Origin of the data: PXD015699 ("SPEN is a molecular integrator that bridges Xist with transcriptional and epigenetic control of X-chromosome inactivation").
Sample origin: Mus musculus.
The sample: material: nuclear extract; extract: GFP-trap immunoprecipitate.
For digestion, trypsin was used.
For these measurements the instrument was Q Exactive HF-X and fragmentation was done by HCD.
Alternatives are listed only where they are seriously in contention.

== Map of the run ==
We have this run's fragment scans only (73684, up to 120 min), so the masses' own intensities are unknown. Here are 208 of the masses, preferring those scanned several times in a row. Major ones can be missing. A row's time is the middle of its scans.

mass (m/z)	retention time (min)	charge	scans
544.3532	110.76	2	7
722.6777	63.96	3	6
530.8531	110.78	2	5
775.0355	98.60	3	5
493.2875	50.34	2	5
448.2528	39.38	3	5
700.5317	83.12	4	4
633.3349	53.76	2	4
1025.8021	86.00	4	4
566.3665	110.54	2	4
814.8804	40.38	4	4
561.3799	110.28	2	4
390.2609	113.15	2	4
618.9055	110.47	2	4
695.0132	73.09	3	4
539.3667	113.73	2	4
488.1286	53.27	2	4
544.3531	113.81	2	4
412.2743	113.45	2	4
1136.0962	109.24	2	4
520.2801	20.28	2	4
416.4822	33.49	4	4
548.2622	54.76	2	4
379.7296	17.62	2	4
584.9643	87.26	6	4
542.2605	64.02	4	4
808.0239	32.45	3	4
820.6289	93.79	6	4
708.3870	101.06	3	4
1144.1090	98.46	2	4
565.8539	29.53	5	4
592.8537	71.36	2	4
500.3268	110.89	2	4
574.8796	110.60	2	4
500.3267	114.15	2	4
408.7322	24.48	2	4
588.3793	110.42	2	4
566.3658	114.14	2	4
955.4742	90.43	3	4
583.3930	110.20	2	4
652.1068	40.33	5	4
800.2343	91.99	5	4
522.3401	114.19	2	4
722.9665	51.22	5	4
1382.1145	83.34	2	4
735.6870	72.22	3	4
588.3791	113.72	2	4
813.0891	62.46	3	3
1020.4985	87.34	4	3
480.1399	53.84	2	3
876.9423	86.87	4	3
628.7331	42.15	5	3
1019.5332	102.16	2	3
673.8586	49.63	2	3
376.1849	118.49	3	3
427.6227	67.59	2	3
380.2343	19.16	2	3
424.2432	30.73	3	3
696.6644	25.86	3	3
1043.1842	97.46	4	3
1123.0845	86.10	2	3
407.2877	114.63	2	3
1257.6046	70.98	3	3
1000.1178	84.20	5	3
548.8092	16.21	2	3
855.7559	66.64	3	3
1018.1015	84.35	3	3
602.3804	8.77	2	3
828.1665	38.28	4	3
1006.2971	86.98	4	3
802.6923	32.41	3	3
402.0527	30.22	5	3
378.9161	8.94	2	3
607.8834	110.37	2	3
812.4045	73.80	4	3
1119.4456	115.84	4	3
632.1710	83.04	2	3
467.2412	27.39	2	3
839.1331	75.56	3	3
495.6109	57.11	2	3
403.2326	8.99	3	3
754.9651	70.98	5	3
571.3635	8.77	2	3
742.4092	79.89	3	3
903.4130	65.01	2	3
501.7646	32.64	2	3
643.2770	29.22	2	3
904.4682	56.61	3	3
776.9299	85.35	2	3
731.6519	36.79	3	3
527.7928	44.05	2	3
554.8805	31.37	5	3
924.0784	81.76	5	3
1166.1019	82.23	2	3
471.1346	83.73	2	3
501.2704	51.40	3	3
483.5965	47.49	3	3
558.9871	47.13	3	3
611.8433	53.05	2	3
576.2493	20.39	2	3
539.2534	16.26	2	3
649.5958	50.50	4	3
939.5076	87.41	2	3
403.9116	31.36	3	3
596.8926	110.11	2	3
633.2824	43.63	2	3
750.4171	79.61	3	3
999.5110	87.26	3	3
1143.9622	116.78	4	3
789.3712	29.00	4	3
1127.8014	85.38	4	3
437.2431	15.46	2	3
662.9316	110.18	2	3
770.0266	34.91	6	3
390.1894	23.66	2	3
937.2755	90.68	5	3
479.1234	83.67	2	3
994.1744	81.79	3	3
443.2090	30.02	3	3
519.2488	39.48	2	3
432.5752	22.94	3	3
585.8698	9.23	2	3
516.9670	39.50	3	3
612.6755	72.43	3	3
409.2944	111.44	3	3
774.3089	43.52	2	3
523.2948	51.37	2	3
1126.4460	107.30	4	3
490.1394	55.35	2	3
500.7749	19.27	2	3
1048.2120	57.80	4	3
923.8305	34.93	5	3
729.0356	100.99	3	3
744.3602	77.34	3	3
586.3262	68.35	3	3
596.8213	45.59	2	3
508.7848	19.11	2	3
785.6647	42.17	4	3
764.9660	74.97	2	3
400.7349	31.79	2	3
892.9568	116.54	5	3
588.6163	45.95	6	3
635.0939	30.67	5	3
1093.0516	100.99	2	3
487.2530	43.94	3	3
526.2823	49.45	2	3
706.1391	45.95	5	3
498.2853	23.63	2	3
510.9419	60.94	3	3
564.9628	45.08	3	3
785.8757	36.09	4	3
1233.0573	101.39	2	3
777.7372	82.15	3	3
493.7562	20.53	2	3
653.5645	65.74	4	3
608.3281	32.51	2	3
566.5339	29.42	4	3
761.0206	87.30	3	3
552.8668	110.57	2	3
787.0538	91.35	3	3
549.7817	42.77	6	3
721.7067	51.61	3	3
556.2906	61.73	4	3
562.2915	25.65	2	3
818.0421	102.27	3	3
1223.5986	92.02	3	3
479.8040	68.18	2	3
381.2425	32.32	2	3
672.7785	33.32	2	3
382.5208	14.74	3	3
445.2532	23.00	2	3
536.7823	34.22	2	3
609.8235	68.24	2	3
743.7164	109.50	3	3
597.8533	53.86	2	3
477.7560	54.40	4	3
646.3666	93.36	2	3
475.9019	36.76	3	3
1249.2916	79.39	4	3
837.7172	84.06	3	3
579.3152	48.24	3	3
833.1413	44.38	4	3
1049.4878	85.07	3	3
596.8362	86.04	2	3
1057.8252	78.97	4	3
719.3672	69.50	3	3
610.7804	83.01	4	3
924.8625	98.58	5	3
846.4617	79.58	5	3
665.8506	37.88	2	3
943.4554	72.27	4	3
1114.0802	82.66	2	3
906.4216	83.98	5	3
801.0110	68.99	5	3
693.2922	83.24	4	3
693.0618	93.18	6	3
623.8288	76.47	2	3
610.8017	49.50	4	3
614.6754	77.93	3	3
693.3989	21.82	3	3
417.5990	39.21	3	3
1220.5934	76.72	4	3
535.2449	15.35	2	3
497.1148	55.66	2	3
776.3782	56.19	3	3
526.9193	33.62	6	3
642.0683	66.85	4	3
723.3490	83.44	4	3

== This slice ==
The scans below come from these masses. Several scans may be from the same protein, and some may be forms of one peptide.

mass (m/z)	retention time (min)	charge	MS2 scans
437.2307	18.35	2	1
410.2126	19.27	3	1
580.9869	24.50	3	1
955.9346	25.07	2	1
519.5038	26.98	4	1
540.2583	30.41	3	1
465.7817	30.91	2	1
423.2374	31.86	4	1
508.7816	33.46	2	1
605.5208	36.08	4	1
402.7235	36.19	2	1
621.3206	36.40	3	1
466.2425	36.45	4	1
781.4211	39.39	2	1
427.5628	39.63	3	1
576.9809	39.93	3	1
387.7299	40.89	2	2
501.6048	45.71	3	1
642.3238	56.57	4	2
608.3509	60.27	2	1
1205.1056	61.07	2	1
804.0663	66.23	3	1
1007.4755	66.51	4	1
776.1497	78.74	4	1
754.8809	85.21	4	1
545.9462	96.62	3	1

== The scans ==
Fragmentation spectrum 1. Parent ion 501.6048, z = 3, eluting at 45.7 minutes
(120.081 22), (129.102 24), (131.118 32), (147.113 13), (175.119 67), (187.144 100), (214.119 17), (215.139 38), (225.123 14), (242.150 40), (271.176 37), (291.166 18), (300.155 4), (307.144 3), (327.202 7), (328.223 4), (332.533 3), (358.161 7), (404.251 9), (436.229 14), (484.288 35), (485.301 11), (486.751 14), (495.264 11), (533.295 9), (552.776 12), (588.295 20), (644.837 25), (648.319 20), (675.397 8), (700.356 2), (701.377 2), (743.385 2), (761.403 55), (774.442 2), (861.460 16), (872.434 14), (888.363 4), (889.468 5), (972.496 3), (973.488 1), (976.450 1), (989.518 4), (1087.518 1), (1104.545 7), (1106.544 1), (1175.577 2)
Proposed peptide: TLLADQGEIRVGCK (99%)
Annotation:
* 147.113 = y1
* 307.144 = y3
* 675.397 = y6
* 861.460 = y8
* 989.518 = y9
* 495.264 = y9^2
* 1104.545 = y10
* 552.776 = y10^2
* 1175.577 = y11
* 588.295 = y11^2
* 644.837 = y12^2
* 701.377 = y13^2
* 215.139 = b2
* 328.223 = b3
* 129.102 = y1-18
* 972.496 = y9-17
* 486.751 = y9-17^2
* 1087.518 = y10-17
* 187.144 = a2
* 300.155 = internal LAD
Apparently also in the isolation window: LQIDELSGK, charge 2, m/z 501.78; its peaks: b2 242.150, y3 291.166, y4 404.251, y5 533.295, y6 648.319, y7 761.403

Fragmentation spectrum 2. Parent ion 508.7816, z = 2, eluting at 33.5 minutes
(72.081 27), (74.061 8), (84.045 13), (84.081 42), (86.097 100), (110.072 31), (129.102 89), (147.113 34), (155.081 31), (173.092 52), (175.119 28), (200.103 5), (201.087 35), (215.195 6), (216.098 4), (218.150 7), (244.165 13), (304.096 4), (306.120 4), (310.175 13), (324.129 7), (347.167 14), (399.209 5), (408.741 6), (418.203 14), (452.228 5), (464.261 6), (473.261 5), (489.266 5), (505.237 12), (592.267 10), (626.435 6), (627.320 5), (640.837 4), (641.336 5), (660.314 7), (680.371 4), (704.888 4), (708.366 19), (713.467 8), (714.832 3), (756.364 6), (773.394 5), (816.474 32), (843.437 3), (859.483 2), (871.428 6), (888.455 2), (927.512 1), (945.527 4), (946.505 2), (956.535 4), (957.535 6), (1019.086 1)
Proposed peptide: AECSIRLPK (99%)
Annotation:
* 147.113 = y1
* 244.165 = y2
* 626.435 = y5
* 713.467 = y6
* 816.474 = y7
* 408.741 = y7^2
* 473.261 = y8^2
* 201.087 = b2
* 304.096 = b3
* 660.314 = b6
* 773.394 = b7
* 129.102 = y1-18
* 927.512 = y8-18
* 464.261 = y8-18^2
* 756.364 = b7-17
* 173.092 = a2
* 84.045 = immonium E-18
* 84.081 = immonium K-17
* 86.097 = immonium L/I

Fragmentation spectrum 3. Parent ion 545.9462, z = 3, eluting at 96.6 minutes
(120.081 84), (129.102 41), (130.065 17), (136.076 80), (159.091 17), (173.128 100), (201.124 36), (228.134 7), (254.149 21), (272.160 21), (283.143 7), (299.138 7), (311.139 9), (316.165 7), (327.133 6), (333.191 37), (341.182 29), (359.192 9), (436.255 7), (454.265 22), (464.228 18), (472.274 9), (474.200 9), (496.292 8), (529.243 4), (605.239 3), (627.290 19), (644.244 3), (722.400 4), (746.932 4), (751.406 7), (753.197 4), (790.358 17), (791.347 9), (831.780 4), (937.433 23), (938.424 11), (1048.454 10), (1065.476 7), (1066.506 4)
Proposed peptide: SLASIVQFYYMWK (99%)
Annotation:
* 333.191 = y2
* 464.228 = y3
* 627.290 = y4
* 790.358 = y5
* 937.433 = y6
* 1065.476 = y7
* 201.124 = b2
* 272.160 = b3
* 359.192 = b4
* 472.274 = b5
* 129.102 = y1-18
* 316.165 = y2-17
* 1048.454 = y7-17
* 254.149 = b3-18
* 341.182 = b4-18
* 454.265 = b5-18
* 173.128 = a2
* 228.134 = internal VQ
* 283.143 = internal FY-28
* 299.138 = internal YY-28
* 311.139 = internal FY
* 327.133 = internal YY
* 474.200 = internal FYY
* 605.239 = internal FYYM
* 120.081 = immonium F
* 136.076 = immonium Y
* 159.091 = immonium W

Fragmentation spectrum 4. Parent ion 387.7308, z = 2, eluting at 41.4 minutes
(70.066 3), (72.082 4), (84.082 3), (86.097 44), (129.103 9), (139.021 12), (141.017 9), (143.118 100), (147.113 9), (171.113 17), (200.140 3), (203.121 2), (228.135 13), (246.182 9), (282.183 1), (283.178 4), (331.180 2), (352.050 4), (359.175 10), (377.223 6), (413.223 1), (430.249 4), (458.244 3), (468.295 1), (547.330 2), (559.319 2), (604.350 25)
Proposed peptide: GLGGIMVK (99%)
Annotation:
* 147.113 = y1
* 246.182 = y2
* 377.223 = y3
* 547.330 = y5
* 604.350 = y6
* 171.113 = b2
* 228.135 = b3
* 129.103 = y1-18
* 143.118 = a2
* 200.140 = a3
* 359.175 = internal GGIM
* 72.082 = immonium V
* 84.082 = immonium K-17
* 86.097 = immonium L/I

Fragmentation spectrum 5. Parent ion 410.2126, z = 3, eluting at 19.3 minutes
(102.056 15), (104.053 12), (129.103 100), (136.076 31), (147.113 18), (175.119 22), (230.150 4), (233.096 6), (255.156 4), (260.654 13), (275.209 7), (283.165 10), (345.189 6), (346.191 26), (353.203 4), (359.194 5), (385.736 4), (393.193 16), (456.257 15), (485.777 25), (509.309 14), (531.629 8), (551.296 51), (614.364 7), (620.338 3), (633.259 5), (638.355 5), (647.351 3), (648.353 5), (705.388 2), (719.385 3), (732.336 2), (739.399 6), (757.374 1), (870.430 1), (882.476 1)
Proposed peptide: TKEMTESFKK (99%)
Annotation:
* 147.113 = y1
* 275.209 = y2
* 509.309 = y4
* 255.156 = y4^2
* 638.355 = y5
* 739.399 = y6
* 870.430 = y7
* 230.150 = b2
* 359.194 = b3
* 129.103 = y1-18
* 620.338 = y5-18
* 102.056 = immonium E
* 104.053 = immonium M

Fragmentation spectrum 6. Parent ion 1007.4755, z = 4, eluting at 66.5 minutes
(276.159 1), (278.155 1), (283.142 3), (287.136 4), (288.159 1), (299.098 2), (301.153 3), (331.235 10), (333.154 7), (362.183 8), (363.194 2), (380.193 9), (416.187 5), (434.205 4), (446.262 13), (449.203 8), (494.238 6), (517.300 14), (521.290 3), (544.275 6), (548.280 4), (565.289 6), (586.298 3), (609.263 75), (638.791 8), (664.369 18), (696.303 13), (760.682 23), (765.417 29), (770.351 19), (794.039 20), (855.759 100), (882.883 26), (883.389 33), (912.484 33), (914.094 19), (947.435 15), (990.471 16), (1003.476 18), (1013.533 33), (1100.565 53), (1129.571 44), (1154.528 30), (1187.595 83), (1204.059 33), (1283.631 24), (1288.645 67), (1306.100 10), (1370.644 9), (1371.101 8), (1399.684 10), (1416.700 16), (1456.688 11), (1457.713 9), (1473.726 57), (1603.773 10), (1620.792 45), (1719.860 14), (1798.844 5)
Proposed peptide: HLENDPSFQAHDTSGQKN[+0.9840]GSGVVFGQTSSTFTFADLAK (85%)
Annotation:
* 331.235 = y3
* 446.262 = y4
* 517.300 = y5
* 664.369 = y6
* 765.417 = y7
* 912.484 = y8
* 1013.533 = y9
* 1100.565 = y10
* 1187.595 = y11
* 1288.645 = y12
* 1416.700 = y13
* 1473.726 = y14
* 1620.792 = y15
* 1719.860 = y16
* 380.193 = b3
* 494.238 = b4
* 609.263 = b5
* 638.791 = b11^2
* 696.303 = b12^2
* 882.883 = b16^2
* 1154.528 = b22^2
* 1204.059 = b23^2
* 1306.100 = b25^2
* 947.435 = b27^3
* 1399.684 = y13-17
* 1456.688 = y14-17
* 1603.773 = y15-17
* 362.183 = b3-18
* 287.136 = internal GQT
* 301.153 = internal KN[+0.9840]G
* 333.154 = internal FGQ
* 434.205 = internal SFQA
* 883.389 = b16^2 13C

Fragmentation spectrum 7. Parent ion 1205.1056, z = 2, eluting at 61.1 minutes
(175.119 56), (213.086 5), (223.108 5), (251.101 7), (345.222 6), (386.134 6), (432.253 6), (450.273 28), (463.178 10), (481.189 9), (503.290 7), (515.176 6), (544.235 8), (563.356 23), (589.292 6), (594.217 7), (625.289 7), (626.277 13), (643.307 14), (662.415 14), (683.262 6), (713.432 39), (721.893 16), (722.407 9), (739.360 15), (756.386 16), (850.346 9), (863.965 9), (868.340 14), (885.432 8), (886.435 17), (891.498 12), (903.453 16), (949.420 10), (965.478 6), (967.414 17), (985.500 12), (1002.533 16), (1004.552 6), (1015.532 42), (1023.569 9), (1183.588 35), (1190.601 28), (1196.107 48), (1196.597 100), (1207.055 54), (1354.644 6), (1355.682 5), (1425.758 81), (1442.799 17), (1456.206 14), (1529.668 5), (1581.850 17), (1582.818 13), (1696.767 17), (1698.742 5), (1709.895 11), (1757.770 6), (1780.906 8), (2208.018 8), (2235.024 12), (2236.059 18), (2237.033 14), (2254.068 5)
Proposed peptide: SYETMAGAGVPFSANGRPLASGIR (90%)
Annotation:
* 175.119 = y1
* 345.222 = y3
* 432.253 = y4
* 503.290 = y5
* 713.432 = y7
* 721.893 = y14^2
* 863.965 = y18^2
* 1015.532 = y21^2
* 251.101 = b2
* 481.189 = b4
* 683.262 = b6
* 868.340 = b9
* 967.414 = b10
* 1696.767 = b17
* 1023.569 = y10-17
* 1425.758 = y14-17
* 1581.850 = y16-17
* 1709.895 = y18-17
* 463.178 = b4-18
* 594.217 = b5-18
* 223.108 = a2

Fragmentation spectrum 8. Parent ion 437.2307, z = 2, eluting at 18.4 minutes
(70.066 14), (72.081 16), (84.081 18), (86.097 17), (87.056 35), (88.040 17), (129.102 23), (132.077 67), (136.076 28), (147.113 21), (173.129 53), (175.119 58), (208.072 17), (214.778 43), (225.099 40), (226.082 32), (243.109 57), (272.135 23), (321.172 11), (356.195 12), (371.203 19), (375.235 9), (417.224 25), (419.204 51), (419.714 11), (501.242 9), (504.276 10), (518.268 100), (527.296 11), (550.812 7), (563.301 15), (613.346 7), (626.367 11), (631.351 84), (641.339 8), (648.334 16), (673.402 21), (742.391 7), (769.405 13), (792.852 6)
Proposed peptide: NQLTQNR (90%)
Annotation:
* 175.119 = y1
* 417.224 = y3
* 518.268 = y4
* 631.351 = y5
* 243.109 = b2
* 356.195 = b3
* 272.135 = y2-17
* 501.242 = y4-17
* 613.346 = y5-18
* 742.391 = y6-17
* 371.203 = y6-18^2
* 225.099 = b2-18
* 226.082 = b2-17
* 87.056 = a1
* 86.097 = immonium L/I

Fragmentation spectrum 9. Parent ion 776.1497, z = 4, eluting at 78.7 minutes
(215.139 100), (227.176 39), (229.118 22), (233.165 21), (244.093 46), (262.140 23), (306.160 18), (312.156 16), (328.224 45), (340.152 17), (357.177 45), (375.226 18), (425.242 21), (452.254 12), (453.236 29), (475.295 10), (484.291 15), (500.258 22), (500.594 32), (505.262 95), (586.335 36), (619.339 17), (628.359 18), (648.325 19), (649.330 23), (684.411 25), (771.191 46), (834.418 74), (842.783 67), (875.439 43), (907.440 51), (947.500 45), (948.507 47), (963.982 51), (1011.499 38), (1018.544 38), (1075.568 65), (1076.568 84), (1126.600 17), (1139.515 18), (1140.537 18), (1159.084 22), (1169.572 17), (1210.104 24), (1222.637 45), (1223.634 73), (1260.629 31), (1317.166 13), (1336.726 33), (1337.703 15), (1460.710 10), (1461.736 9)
Proposed peptide: QDIILTTYNILTHDYGTKDDSPLHSIK (90%)
Annotation:
* 484.291 = y4
* 1011.499 = y9
* 649.330 = y12^2
* 1460.710 = y13
* 907.440 = y16^2
* 963.982 = y17^2
* 1159.084 = y20^2
* 244.093 = b2
* 357.177 = b3
* 948.507 = b8
* 1222.637 = y11-18
* 1223.634 = y11-17
* 340.152 = b3-17
* 452.254 = b4-18
* 453.236 = b4-17
* 328.224 = internal ILT

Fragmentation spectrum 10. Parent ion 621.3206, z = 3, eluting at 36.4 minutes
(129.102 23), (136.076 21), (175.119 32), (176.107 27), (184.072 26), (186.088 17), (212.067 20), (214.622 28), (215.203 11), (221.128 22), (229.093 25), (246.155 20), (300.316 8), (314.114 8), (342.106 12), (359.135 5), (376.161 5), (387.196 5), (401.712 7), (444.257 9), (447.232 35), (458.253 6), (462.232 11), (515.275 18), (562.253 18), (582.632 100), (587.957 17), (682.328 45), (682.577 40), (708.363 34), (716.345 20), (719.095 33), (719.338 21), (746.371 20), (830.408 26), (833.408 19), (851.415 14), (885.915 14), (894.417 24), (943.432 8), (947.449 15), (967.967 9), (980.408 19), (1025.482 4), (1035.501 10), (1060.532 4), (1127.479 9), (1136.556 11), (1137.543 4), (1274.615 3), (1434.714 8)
Proposed peptide: RRDISSSLNSLADSNAR (99%)
Annotation:
* 175.119 = y1
* 246.155 = y2
* 447.232 = y4
* 562.253 = y5
* 746.371 = y7
* 833.408 = y8
* 947.449 = y9
* 1060.532 = y10
* 1434.714 = y14
* 214.622 = b3^2
* 401.712 = b7^2
* 458.253 = b8^2
* 515.275 = b9^2
* 708.363 = b13^2

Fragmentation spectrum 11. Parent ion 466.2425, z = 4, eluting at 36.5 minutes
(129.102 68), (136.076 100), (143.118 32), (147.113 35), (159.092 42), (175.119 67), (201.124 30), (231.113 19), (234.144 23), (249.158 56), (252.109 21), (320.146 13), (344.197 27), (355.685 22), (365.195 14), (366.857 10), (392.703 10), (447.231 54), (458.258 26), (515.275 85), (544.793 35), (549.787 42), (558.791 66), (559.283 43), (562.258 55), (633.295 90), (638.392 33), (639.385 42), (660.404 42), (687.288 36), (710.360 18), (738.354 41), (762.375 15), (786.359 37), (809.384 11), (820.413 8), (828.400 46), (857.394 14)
Same neutral mass as scan 10, at another charge and at about the same time. The peaks in common include that scan's b8^2, b9^2, y1, y4 and y5.
Proposed peptide: RRDISSSLNSLADSNAR (90%)
Annotation:
* 175.119 = y1
* 447.231 = y4
* 562.258 = y5
* 633.295 = y6
* 458.258 = b8^2
* 515.275 = b9^2
* 558.791 = b10^2
* 392.703 = b7-18^2
* 549.787 = b10-18^2

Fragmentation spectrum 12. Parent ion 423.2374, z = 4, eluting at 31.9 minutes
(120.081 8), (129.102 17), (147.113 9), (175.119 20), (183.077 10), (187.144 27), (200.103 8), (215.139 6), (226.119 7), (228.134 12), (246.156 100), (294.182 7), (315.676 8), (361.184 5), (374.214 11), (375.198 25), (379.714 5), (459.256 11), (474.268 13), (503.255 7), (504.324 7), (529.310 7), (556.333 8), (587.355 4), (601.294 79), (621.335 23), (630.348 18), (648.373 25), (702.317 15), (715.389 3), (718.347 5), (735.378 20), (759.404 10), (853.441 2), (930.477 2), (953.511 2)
Proposed peptide: KYGGLKTPTQLEGAAR (90%)
Annotation:
* 175.119 = y1
* 246.156 = y2
* 374.214 = y4
* 503.255 = y5
* 200.103 = internal GAA
* 228.134 = internal GGL

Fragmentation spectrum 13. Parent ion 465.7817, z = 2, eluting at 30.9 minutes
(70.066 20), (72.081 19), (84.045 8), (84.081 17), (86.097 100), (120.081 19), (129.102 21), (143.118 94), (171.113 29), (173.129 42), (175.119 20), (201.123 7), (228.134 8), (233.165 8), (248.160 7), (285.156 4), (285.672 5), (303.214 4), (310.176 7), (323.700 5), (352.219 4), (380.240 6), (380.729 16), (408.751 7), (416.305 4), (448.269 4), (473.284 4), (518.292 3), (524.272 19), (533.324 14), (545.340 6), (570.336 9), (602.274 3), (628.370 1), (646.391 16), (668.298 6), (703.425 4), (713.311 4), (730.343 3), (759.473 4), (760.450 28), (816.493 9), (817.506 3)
Relative to scan 4, the neutral mass is about 156.10 Da heavier. Recurring here: scan 4's b2 and b3. Shifted by that mass: scan 4's y1 to 303.214 (y2 here), y3 to 533.324 (y4 here), y5 to 703.425 (y6 here), y6 to 760.450 (y7 here).
Proposed peptide: GLGGIMVKR (99%)
Annotation:
* 175.119 = y1
* 303.214 = y2
* 533.324 = y4
* 703.425 = y6
* 352.219 = y6^2
* 760.450 = y7
* 380.729 = y7^2
* 171.113 = b2
* 228.134 = b3
* 285.156 = b4
* 143.118 = a2
* 72.081 = immonium V
* 84.081 = immonium K-17
* 86.097 = immonium L/I
Apparently also in the isolation window: LGLTEIRK, charge 2, m/z 465.29; its peaks: y4 545.340, y5 646.391, y6 759.473, y7 816.493

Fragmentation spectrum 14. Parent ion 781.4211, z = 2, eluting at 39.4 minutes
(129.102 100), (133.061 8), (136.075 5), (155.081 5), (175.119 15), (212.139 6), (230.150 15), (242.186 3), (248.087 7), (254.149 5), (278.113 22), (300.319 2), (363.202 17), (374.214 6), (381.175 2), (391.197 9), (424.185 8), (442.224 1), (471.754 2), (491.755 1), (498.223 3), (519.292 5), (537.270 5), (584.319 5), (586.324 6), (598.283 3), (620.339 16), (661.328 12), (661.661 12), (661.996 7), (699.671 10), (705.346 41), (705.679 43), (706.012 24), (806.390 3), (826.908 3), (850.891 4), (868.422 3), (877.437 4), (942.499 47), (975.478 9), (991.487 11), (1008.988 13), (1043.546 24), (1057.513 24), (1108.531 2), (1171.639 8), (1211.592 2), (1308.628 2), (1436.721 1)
Proposed peptide: YGGLKTPTQLEGAAR (90%)
Annotation:
* 175.119 = y1
* 374.214 = y4
* 942.499 = y9
* 471.754 = y9^2
* 1043.546 = y10
* 1171.639 = y11
* 586.324 = y11^2
* 278.113 = b3
* 391.197 = b4
* 519.292 = b5
* 620.339 = b6
* 363.202 = a4
* 136.075 = immonium Y

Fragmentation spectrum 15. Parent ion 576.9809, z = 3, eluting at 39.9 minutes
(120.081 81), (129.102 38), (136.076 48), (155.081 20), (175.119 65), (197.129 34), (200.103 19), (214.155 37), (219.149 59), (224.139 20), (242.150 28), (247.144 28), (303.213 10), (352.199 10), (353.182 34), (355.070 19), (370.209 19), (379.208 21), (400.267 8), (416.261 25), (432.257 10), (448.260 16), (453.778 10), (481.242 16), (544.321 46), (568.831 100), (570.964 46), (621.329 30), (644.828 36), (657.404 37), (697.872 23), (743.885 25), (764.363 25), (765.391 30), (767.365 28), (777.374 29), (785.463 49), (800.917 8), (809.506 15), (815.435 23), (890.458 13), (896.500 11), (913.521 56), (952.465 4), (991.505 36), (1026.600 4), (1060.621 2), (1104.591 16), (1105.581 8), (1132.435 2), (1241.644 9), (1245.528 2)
Proposed peptide: VFIQHITLSEEERK (99%)
Annotation:
* 303.213 = y2
* 432.257 = y3
* 777.374 = y6
* 890.458 = y7
* 991.505 = y8
* 1104.591 = y9
* 1241.644 = y10
* 621.329 = y10^2
* 815.435 = y13^2
* 247.144 = b2
* 129.102 = y1-18
* 219.149 = a2
* 352.199 = internal HIT
* 379.208 = internal IQH
* 120.081 = immonium F
Apparently also in the isolation window: QLQQLQQLR, charge 2, m/z 577.84; its peaks: y1 175.119, b2 242.150, b3 370.209, y3 416.261, y4 544.321, y5 657.404, y6 785.463, y7 913.521, y8 1026.600

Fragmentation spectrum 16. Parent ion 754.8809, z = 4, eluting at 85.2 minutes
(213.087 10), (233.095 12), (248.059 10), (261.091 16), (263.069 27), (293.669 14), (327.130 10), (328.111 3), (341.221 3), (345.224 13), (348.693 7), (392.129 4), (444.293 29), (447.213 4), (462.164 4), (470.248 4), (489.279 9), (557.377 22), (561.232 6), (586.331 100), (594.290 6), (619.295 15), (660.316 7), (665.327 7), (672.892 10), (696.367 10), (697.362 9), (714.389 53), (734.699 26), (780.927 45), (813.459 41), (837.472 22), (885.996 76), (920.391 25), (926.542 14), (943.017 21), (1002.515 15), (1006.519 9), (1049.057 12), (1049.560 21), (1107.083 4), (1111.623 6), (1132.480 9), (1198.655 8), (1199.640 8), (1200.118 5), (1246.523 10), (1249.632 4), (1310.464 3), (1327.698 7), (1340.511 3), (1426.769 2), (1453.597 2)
Proposed peptide: MEMKVWDPDNPLTDRQIDQFLVVAR (99%)
Annotation:
* 345.224 = y3
* 444.293 = y4
* 557.377 = y5
* 672.892 = y11^2
* 780.927 = y13^2
* 837.472 = y14^2
* 885.996 = y15^2
* 943.017 = y16^2
* 1049.057 = y18^2
* 261.091 = b2
* 392.129 = b3
* 619.295 = b5
* 920.391 = b7
* 1132.480 = b9
* 1246.523 = b10
* 586.331 = y10-17^2
* 233.095 = a2
* 213.087 = internal DP
* 327.130 = internal PDN
* 1049.560 = y18^2 13C

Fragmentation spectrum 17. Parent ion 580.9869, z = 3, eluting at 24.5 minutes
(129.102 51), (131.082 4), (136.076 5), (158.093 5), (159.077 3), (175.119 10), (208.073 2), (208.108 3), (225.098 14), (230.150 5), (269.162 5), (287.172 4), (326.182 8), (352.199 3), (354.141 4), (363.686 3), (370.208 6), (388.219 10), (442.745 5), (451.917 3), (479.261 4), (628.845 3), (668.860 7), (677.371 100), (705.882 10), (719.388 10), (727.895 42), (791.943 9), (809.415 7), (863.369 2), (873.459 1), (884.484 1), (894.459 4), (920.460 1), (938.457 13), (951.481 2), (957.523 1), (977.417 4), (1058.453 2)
Proposed peptide: GTKTPINRNQLTQNR (90%)
Annotation:
* 175.119 = y1
* 873.459 = y7
* 628.845 = y10^2
* 677.371 = y11^2
* 727.895 = y12^2
* 791.943 = y13^2
* 159.077 = b2
* 287.172 = b3
* 388.219 = b4
* 158.093 = y1-17
* 668.860 = y11-17^2
* 719.388 = y12-17^2
* 269.162 = b3-18
* 370.208 = b4-18
* 131.082 = a2
* 230.150 = internal TK

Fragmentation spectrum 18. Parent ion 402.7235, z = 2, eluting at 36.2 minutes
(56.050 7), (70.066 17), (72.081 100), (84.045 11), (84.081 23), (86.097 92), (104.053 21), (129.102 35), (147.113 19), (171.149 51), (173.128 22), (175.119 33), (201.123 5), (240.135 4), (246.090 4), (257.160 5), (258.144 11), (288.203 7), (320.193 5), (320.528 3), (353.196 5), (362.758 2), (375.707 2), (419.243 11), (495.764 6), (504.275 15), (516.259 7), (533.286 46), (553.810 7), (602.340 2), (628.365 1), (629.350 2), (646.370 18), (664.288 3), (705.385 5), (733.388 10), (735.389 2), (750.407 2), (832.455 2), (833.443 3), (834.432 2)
Proposed peptide: ASINMLR (90%)
Annotation:
* 175.119 = y1
* 288.203 = y2
* 419.243 = y3
* 533.286 = y4
* 646.370 = y5
* 516.259 = y4-17
* 629.350 = y5-17
* 86.097 = immonium L/I
* 104.053 = immonium M

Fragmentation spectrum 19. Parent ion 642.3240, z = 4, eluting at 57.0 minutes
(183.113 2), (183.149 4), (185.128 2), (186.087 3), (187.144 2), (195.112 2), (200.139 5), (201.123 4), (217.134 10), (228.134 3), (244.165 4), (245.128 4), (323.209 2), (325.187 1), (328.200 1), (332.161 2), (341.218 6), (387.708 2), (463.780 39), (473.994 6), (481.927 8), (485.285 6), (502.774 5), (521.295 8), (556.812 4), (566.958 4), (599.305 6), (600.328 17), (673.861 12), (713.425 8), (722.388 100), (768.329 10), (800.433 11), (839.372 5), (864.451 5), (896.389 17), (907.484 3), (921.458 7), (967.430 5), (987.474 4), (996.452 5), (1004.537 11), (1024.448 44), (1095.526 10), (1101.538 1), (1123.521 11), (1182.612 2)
Proposed peptide: RSYETMAGAGVPFSAN[+0.9840]GRPLASGIR (99%)
Annotation:
* 713.425 = y7
* 463.780 = y9^2
* 521.295 = y10^2
* 556.812 = y11^2
* 600.328 = y12^2
* 673.861 = y13^2
* 722.388 = y14^2
* 481.927 = y14^3
* 800.433 = y16^2
* 768.329 = b6
* 839.372 = b7
* 896.389 = b8
* 967.430 = b9
* 1024.448 = b10
* 1123.521 = b11
* 328.200 = y3-17
* 485.285 = y5-18
* 1182.612 = y12-17
* 996.452 = a10
* 1095.526 = a11
* 185.128 = internal LA
* 186.087 = internal GAG
* 217.134 = internal PF-28
* 228.134 = internal AGV
* 245.128 = internal PF
* 325.187 = internal AGVP
* 332.161 = internal PFS

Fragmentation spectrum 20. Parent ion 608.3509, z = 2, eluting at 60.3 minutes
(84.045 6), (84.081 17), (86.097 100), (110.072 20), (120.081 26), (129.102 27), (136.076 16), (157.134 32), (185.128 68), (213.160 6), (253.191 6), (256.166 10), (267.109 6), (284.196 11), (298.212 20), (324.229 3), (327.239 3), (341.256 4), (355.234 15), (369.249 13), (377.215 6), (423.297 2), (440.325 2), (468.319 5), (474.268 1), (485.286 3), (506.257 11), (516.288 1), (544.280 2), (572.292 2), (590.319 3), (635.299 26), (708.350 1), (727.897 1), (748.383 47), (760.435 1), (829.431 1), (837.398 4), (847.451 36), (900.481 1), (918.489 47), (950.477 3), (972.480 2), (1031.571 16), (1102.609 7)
Proposed peptide: IAIAVLEETTR (99%)
Annotation:
* 377.215 = y3
* 506.257 = y4
* 635.299 = y5
* 748.383 = y6
* 847.451 = y7
* 918.489 = y8
* 1031.571 = y9
* 516.288 = y9^2
* 1102.609 = y10
* 185.128 = b2
* 298.212 = b3
* 369.249 = b4
* 468.319 = b5
* 900.481 = y8-18
* 157.134 = a2
* 341.256 = a4
* 440.325 = a5
* 213.160 = internal VL
* 256.166 = internal AIA
* 284.196 = internal IAV
* 355.234 = internal AIAV
* 84.045 = immonium E-18
* 86.097 = immonium L/I

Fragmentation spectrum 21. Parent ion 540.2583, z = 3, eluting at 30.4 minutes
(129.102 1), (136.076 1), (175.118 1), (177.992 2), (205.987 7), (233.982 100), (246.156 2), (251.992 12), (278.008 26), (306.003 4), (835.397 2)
Proposed peptide: ENSSTSYTFKTPEK (60%)
Annotation:
* 129.102 = y1-18
* 136.076 = immonium Y

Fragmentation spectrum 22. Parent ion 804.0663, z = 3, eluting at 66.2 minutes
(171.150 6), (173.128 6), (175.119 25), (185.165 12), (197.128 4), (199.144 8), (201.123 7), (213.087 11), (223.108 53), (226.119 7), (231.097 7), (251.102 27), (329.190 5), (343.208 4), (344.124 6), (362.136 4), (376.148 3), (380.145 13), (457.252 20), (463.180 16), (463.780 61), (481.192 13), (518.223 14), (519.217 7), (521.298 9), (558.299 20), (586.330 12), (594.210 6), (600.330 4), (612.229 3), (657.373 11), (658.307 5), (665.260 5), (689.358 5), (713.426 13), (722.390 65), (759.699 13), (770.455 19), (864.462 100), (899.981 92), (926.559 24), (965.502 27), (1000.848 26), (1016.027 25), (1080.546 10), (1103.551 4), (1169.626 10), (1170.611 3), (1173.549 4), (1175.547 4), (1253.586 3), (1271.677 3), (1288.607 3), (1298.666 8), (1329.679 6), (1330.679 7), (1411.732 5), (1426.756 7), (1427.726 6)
Against scan 7, the neutral mass is about 0.98 Da heavier. The peaks in common include that scan's b2, b4, y1 and y7. Moved by the same mass, divided by the ion's charge: scan 7's y14^2 to 722.390, y18^2 to 864.462, y21^2 to 1016.027.
Proposed peptide: SYETMAGAGVPFSAN[+0.9840]GRPLASGIR (90%)
Annotation:
* 175.119 = y1
* 713.426 = y7
* 926.559 = y9
* 463.780 = y9^2
* 521.298 = y10^2
* 600.330 = y12^2
* 722.390 = y14^2
* 864.462 = y18^2
* 899.981 = y19^2
* 965.502 = y20^2
* 1016.027 = y21^2
* 1080.546 = y22^2
* 251.102 = b2
* 380.145 = b3
* 481.192 = b4
* 612.229 = b5
* 1329.679 = y13-17
* 1426.756 = y14-17
* 362.136 = b3-18
* 463.180 = b4-18
* 665.260 = b6-18
* 223.108 = a2
* 197.128 = internal VP
* 213.087 = internal ET-18
* 231.097 = internal ET
* 518.223 = internal PFSAN[+0.9840]
* 1330.679 = y13-17 13C

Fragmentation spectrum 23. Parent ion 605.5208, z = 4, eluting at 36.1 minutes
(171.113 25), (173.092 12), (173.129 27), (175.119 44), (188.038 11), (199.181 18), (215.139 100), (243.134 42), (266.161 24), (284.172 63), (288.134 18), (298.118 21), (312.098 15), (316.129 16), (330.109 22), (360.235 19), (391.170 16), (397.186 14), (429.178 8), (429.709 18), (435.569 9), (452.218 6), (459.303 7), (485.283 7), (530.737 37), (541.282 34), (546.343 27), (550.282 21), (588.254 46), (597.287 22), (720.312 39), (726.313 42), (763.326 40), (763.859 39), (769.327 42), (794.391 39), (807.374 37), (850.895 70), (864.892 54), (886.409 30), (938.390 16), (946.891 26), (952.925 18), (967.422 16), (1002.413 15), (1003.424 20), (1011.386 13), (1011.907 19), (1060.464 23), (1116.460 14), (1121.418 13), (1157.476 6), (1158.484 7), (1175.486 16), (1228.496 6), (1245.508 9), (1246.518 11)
Proposed peptide: no confident match

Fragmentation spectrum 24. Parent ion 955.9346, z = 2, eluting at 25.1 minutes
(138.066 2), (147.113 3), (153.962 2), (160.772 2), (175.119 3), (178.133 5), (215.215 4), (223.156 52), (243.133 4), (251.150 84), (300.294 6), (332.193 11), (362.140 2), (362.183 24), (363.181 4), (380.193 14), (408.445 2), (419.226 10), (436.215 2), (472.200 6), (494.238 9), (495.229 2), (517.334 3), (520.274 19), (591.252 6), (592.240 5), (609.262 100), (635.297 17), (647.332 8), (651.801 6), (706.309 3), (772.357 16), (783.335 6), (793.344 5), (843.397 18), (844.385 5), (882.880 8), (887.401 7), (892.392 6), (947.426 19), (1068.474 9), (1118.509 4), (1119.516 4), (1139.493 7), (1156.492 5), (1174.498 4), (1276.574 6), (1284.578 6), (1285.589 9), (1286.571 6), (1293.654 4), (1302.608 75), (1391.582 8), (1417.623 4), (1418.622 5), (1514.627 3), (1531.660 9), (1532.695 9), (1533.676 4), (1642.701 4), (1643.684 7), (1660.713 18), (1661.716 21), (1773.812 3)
Relative to scan 6, the neutral mass is about 2116.02 Da lighter. Recurring here: that scan's b3, b4, b5 and b16^2.
Proposed peptide: HLENDPSFQAHDTSGQK (99%)
Annotation:
* 147.113 = y1
* 332.193 = y3
* 419.226 = y4
* 520.274 = y5
* 635.297 = y6
* 772.357 = y7
* 843.397 = y8
* 1118.509 = y10
* 1302.608 = y12
* 651.801 = y12^2
* 1417.623 = y13
* 1531.660 = y14
* 1660.713 = y15
* 1773.812 = y16
* 887.401 = y16^2
* 251.150 = b2
* 380.193 = b3
* 494.238 = b4
* 609.262 = b5
* 706.309 = b6
* 793.344 = b7
* 1068.474 = b9
* 1139.493 = b10
* 1276.574 = b11
* 1391.582 = b12
* 882.880 = b16^2
* 1284.578 = y12-18
* 1285.589 = y12-17
* 1514.627 = y14-17
* 1642.701 = y15-18
* 1643.684 = y15-17
* 362.183 = b3-18
* 591.252 = b5-18
* 592.240 = b5-17
* 223.156 = a2
* 947.426 = parent-17^2
* 243.133 = internal LE
* 472.200 = internal LEND
* 1119.516 = y10 13C
* 1418.622 = y13 13C
* 1661.716 = y15 13C

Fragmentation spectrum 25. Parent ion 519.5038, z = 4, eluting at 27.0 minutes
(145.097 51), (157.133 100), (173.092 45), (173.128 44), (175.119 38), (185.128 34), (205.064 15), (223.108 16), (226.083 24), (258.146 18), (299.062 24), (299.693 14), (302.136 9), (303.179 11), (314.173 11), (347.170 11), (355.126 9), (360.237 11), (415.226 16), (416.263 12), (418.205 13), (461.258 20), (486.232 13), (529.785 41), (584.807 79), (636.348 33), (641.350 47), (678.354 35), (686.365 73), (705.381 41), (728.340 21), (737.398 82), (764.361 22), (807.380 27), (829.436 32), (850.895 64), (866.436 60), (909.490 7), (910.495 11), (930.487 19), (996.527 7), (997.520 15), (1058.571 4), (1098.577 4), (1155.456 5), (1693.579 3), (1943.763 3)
Proposed peptide: ENSSTSYTFKTPEKAQEK (60%)
Annotation:
* 829.436 = y7
* 415.226 = y7^2
* 930.487 = y8
* 1058.571 = y9
* 529.785 = y9^2
* 258.146 = y2-18
* 226.083 = b2-18

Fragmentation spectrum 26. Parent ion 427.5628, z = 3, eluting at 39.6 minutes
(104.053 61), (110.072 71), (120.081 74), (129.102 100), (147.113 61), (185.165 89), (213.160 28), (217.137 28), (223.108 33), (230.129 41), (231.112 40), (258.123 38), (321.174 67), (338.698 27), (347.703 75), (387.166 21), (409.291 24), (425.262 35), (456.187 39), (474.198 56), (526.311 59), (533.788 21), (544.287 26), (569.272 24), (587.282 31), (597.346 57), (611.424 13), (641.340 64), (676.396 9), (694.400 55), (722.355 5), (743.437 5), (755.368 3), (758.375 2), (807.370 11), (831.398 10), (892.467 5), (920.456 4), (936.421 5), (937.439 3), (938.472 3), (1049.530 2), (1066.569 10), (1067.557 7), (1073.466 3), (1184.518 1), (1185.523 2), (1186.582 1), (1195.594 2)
Proposed peptide: QFE[-18.0106]SLPATHIR (50%) or QFES[-18.0106]LPATHIR (35%)
Same sequence; the site is what is uncertain.
Annotation (first sequence):
* 425.262 = y3
* 526.311 = y4
* 597.346 = y5
* 694.400 = y6
* 347.703 = y6^2
* 387.166 = b3
* 474.198 = b4
* 587.282 = b5
* 755.368 = b7
* 338.698 = y6-18^2
* 258.123 = b2-18
* 456.187 = b4-18
* 569.272 = b5-18
* 110.072 = immonium H
* 120.081 = immonium F

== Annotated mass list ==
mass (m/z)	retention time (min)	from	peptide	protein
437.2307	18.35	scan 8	NQLTQNR	Mta2
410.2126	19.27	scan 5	TKEMTESFKK	Ranbp2
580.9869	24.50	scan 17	GTKTPINRNQLTQNR	Mta2
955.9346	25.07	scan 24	HLENDPSFQAHDTSGQK	Ranbp2
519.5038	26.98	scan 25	ENSSTSYTFKTPEKAQEK (uncertain)	Ranbp2, if the peptide is right
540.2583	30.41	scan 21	ENSSTSYTFKTPEK (uncertain)	Ranbp2, if the peptide is right
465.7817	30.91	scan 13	GLGGIMVKR	Mta2
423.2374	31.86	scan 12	KYGGLKTPTQLEGAAR	Mta2
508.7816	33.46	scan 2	AECSIRLPK	Mta2
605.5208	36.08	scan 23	unlabelled	-
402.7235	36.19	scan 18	ASINMLR	-
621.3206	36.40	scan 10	RRDISSSLNSLADSNAR	Mta2
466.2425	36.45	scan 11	RRDISSSLNSLADSNAR	Mta2
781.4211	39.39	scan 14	YGGLKTPTQLEGAAR	Mta2
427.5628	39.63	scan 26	QFE[-18.0106]SLPATHIR (site uncertain)	Mta2
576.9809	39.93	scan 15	VFIQHITLSEEERK	Hltf
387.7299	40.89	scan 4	GLGGIMVK	Mta2
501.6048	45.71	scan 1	TLLADQGEIRVGCK	Mta2
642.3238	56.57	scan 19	RSYETMAGAGVPFSAN[+0.9840]GRPLASGIR	Mta2
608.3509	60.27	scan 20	IAIAVLEETTR	Ranbp2
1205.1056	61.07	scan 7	SYETMAGAGVPFSANGRPLASGIR	Mta2
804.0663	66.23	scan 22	SYETMAGAGVPFSAN[+0.9840]GRPLASGIR	Mta2
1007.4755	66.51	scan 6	HLENDPSFQAHDTSGQKN[+0.9840]GSGVVFGQTSSTFTFADLAK	Ranbp2
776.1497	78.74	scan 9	QDIILTTYNILTHDYGTKDDSPLHSIK	Hltf
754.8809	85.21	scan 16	MEMKVWDPDNPLTDRQIDQFLVVAR	Mta2
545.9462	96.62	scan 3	SLASIVQFYYMWK	Mta2

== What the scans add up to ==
- Scans 1, 2, 3, 4, 7, 8, 10, 11, 12, 13, 14, 16, 17, 19, 22 and 26: 14 peptides of Metastasis-associated protein MTA2 (Mta2, Q9R190). These scans cover residues 48-64, 93-103, 139-152, 174-198, 299-311, 400-415, 493-501 and 537-584 of its 668 residues.
- Scans 5, 6, 20 and 24: 4 peptides of E3 SUMO-protein ligase RanBP2 (Ranbp2, Q9ERU9). These scans cover residues 1752-1789, 2304-2314 and 2855-2864 of its 3053 residues. Scans 21 and 25 may belong here too.
- Scans 9 and 15: 2 peptides of Helicase-like transcription factor (Hltf, Q6PCN7). These scans cover residues 518-544 and 657-670 of its 1003 residues.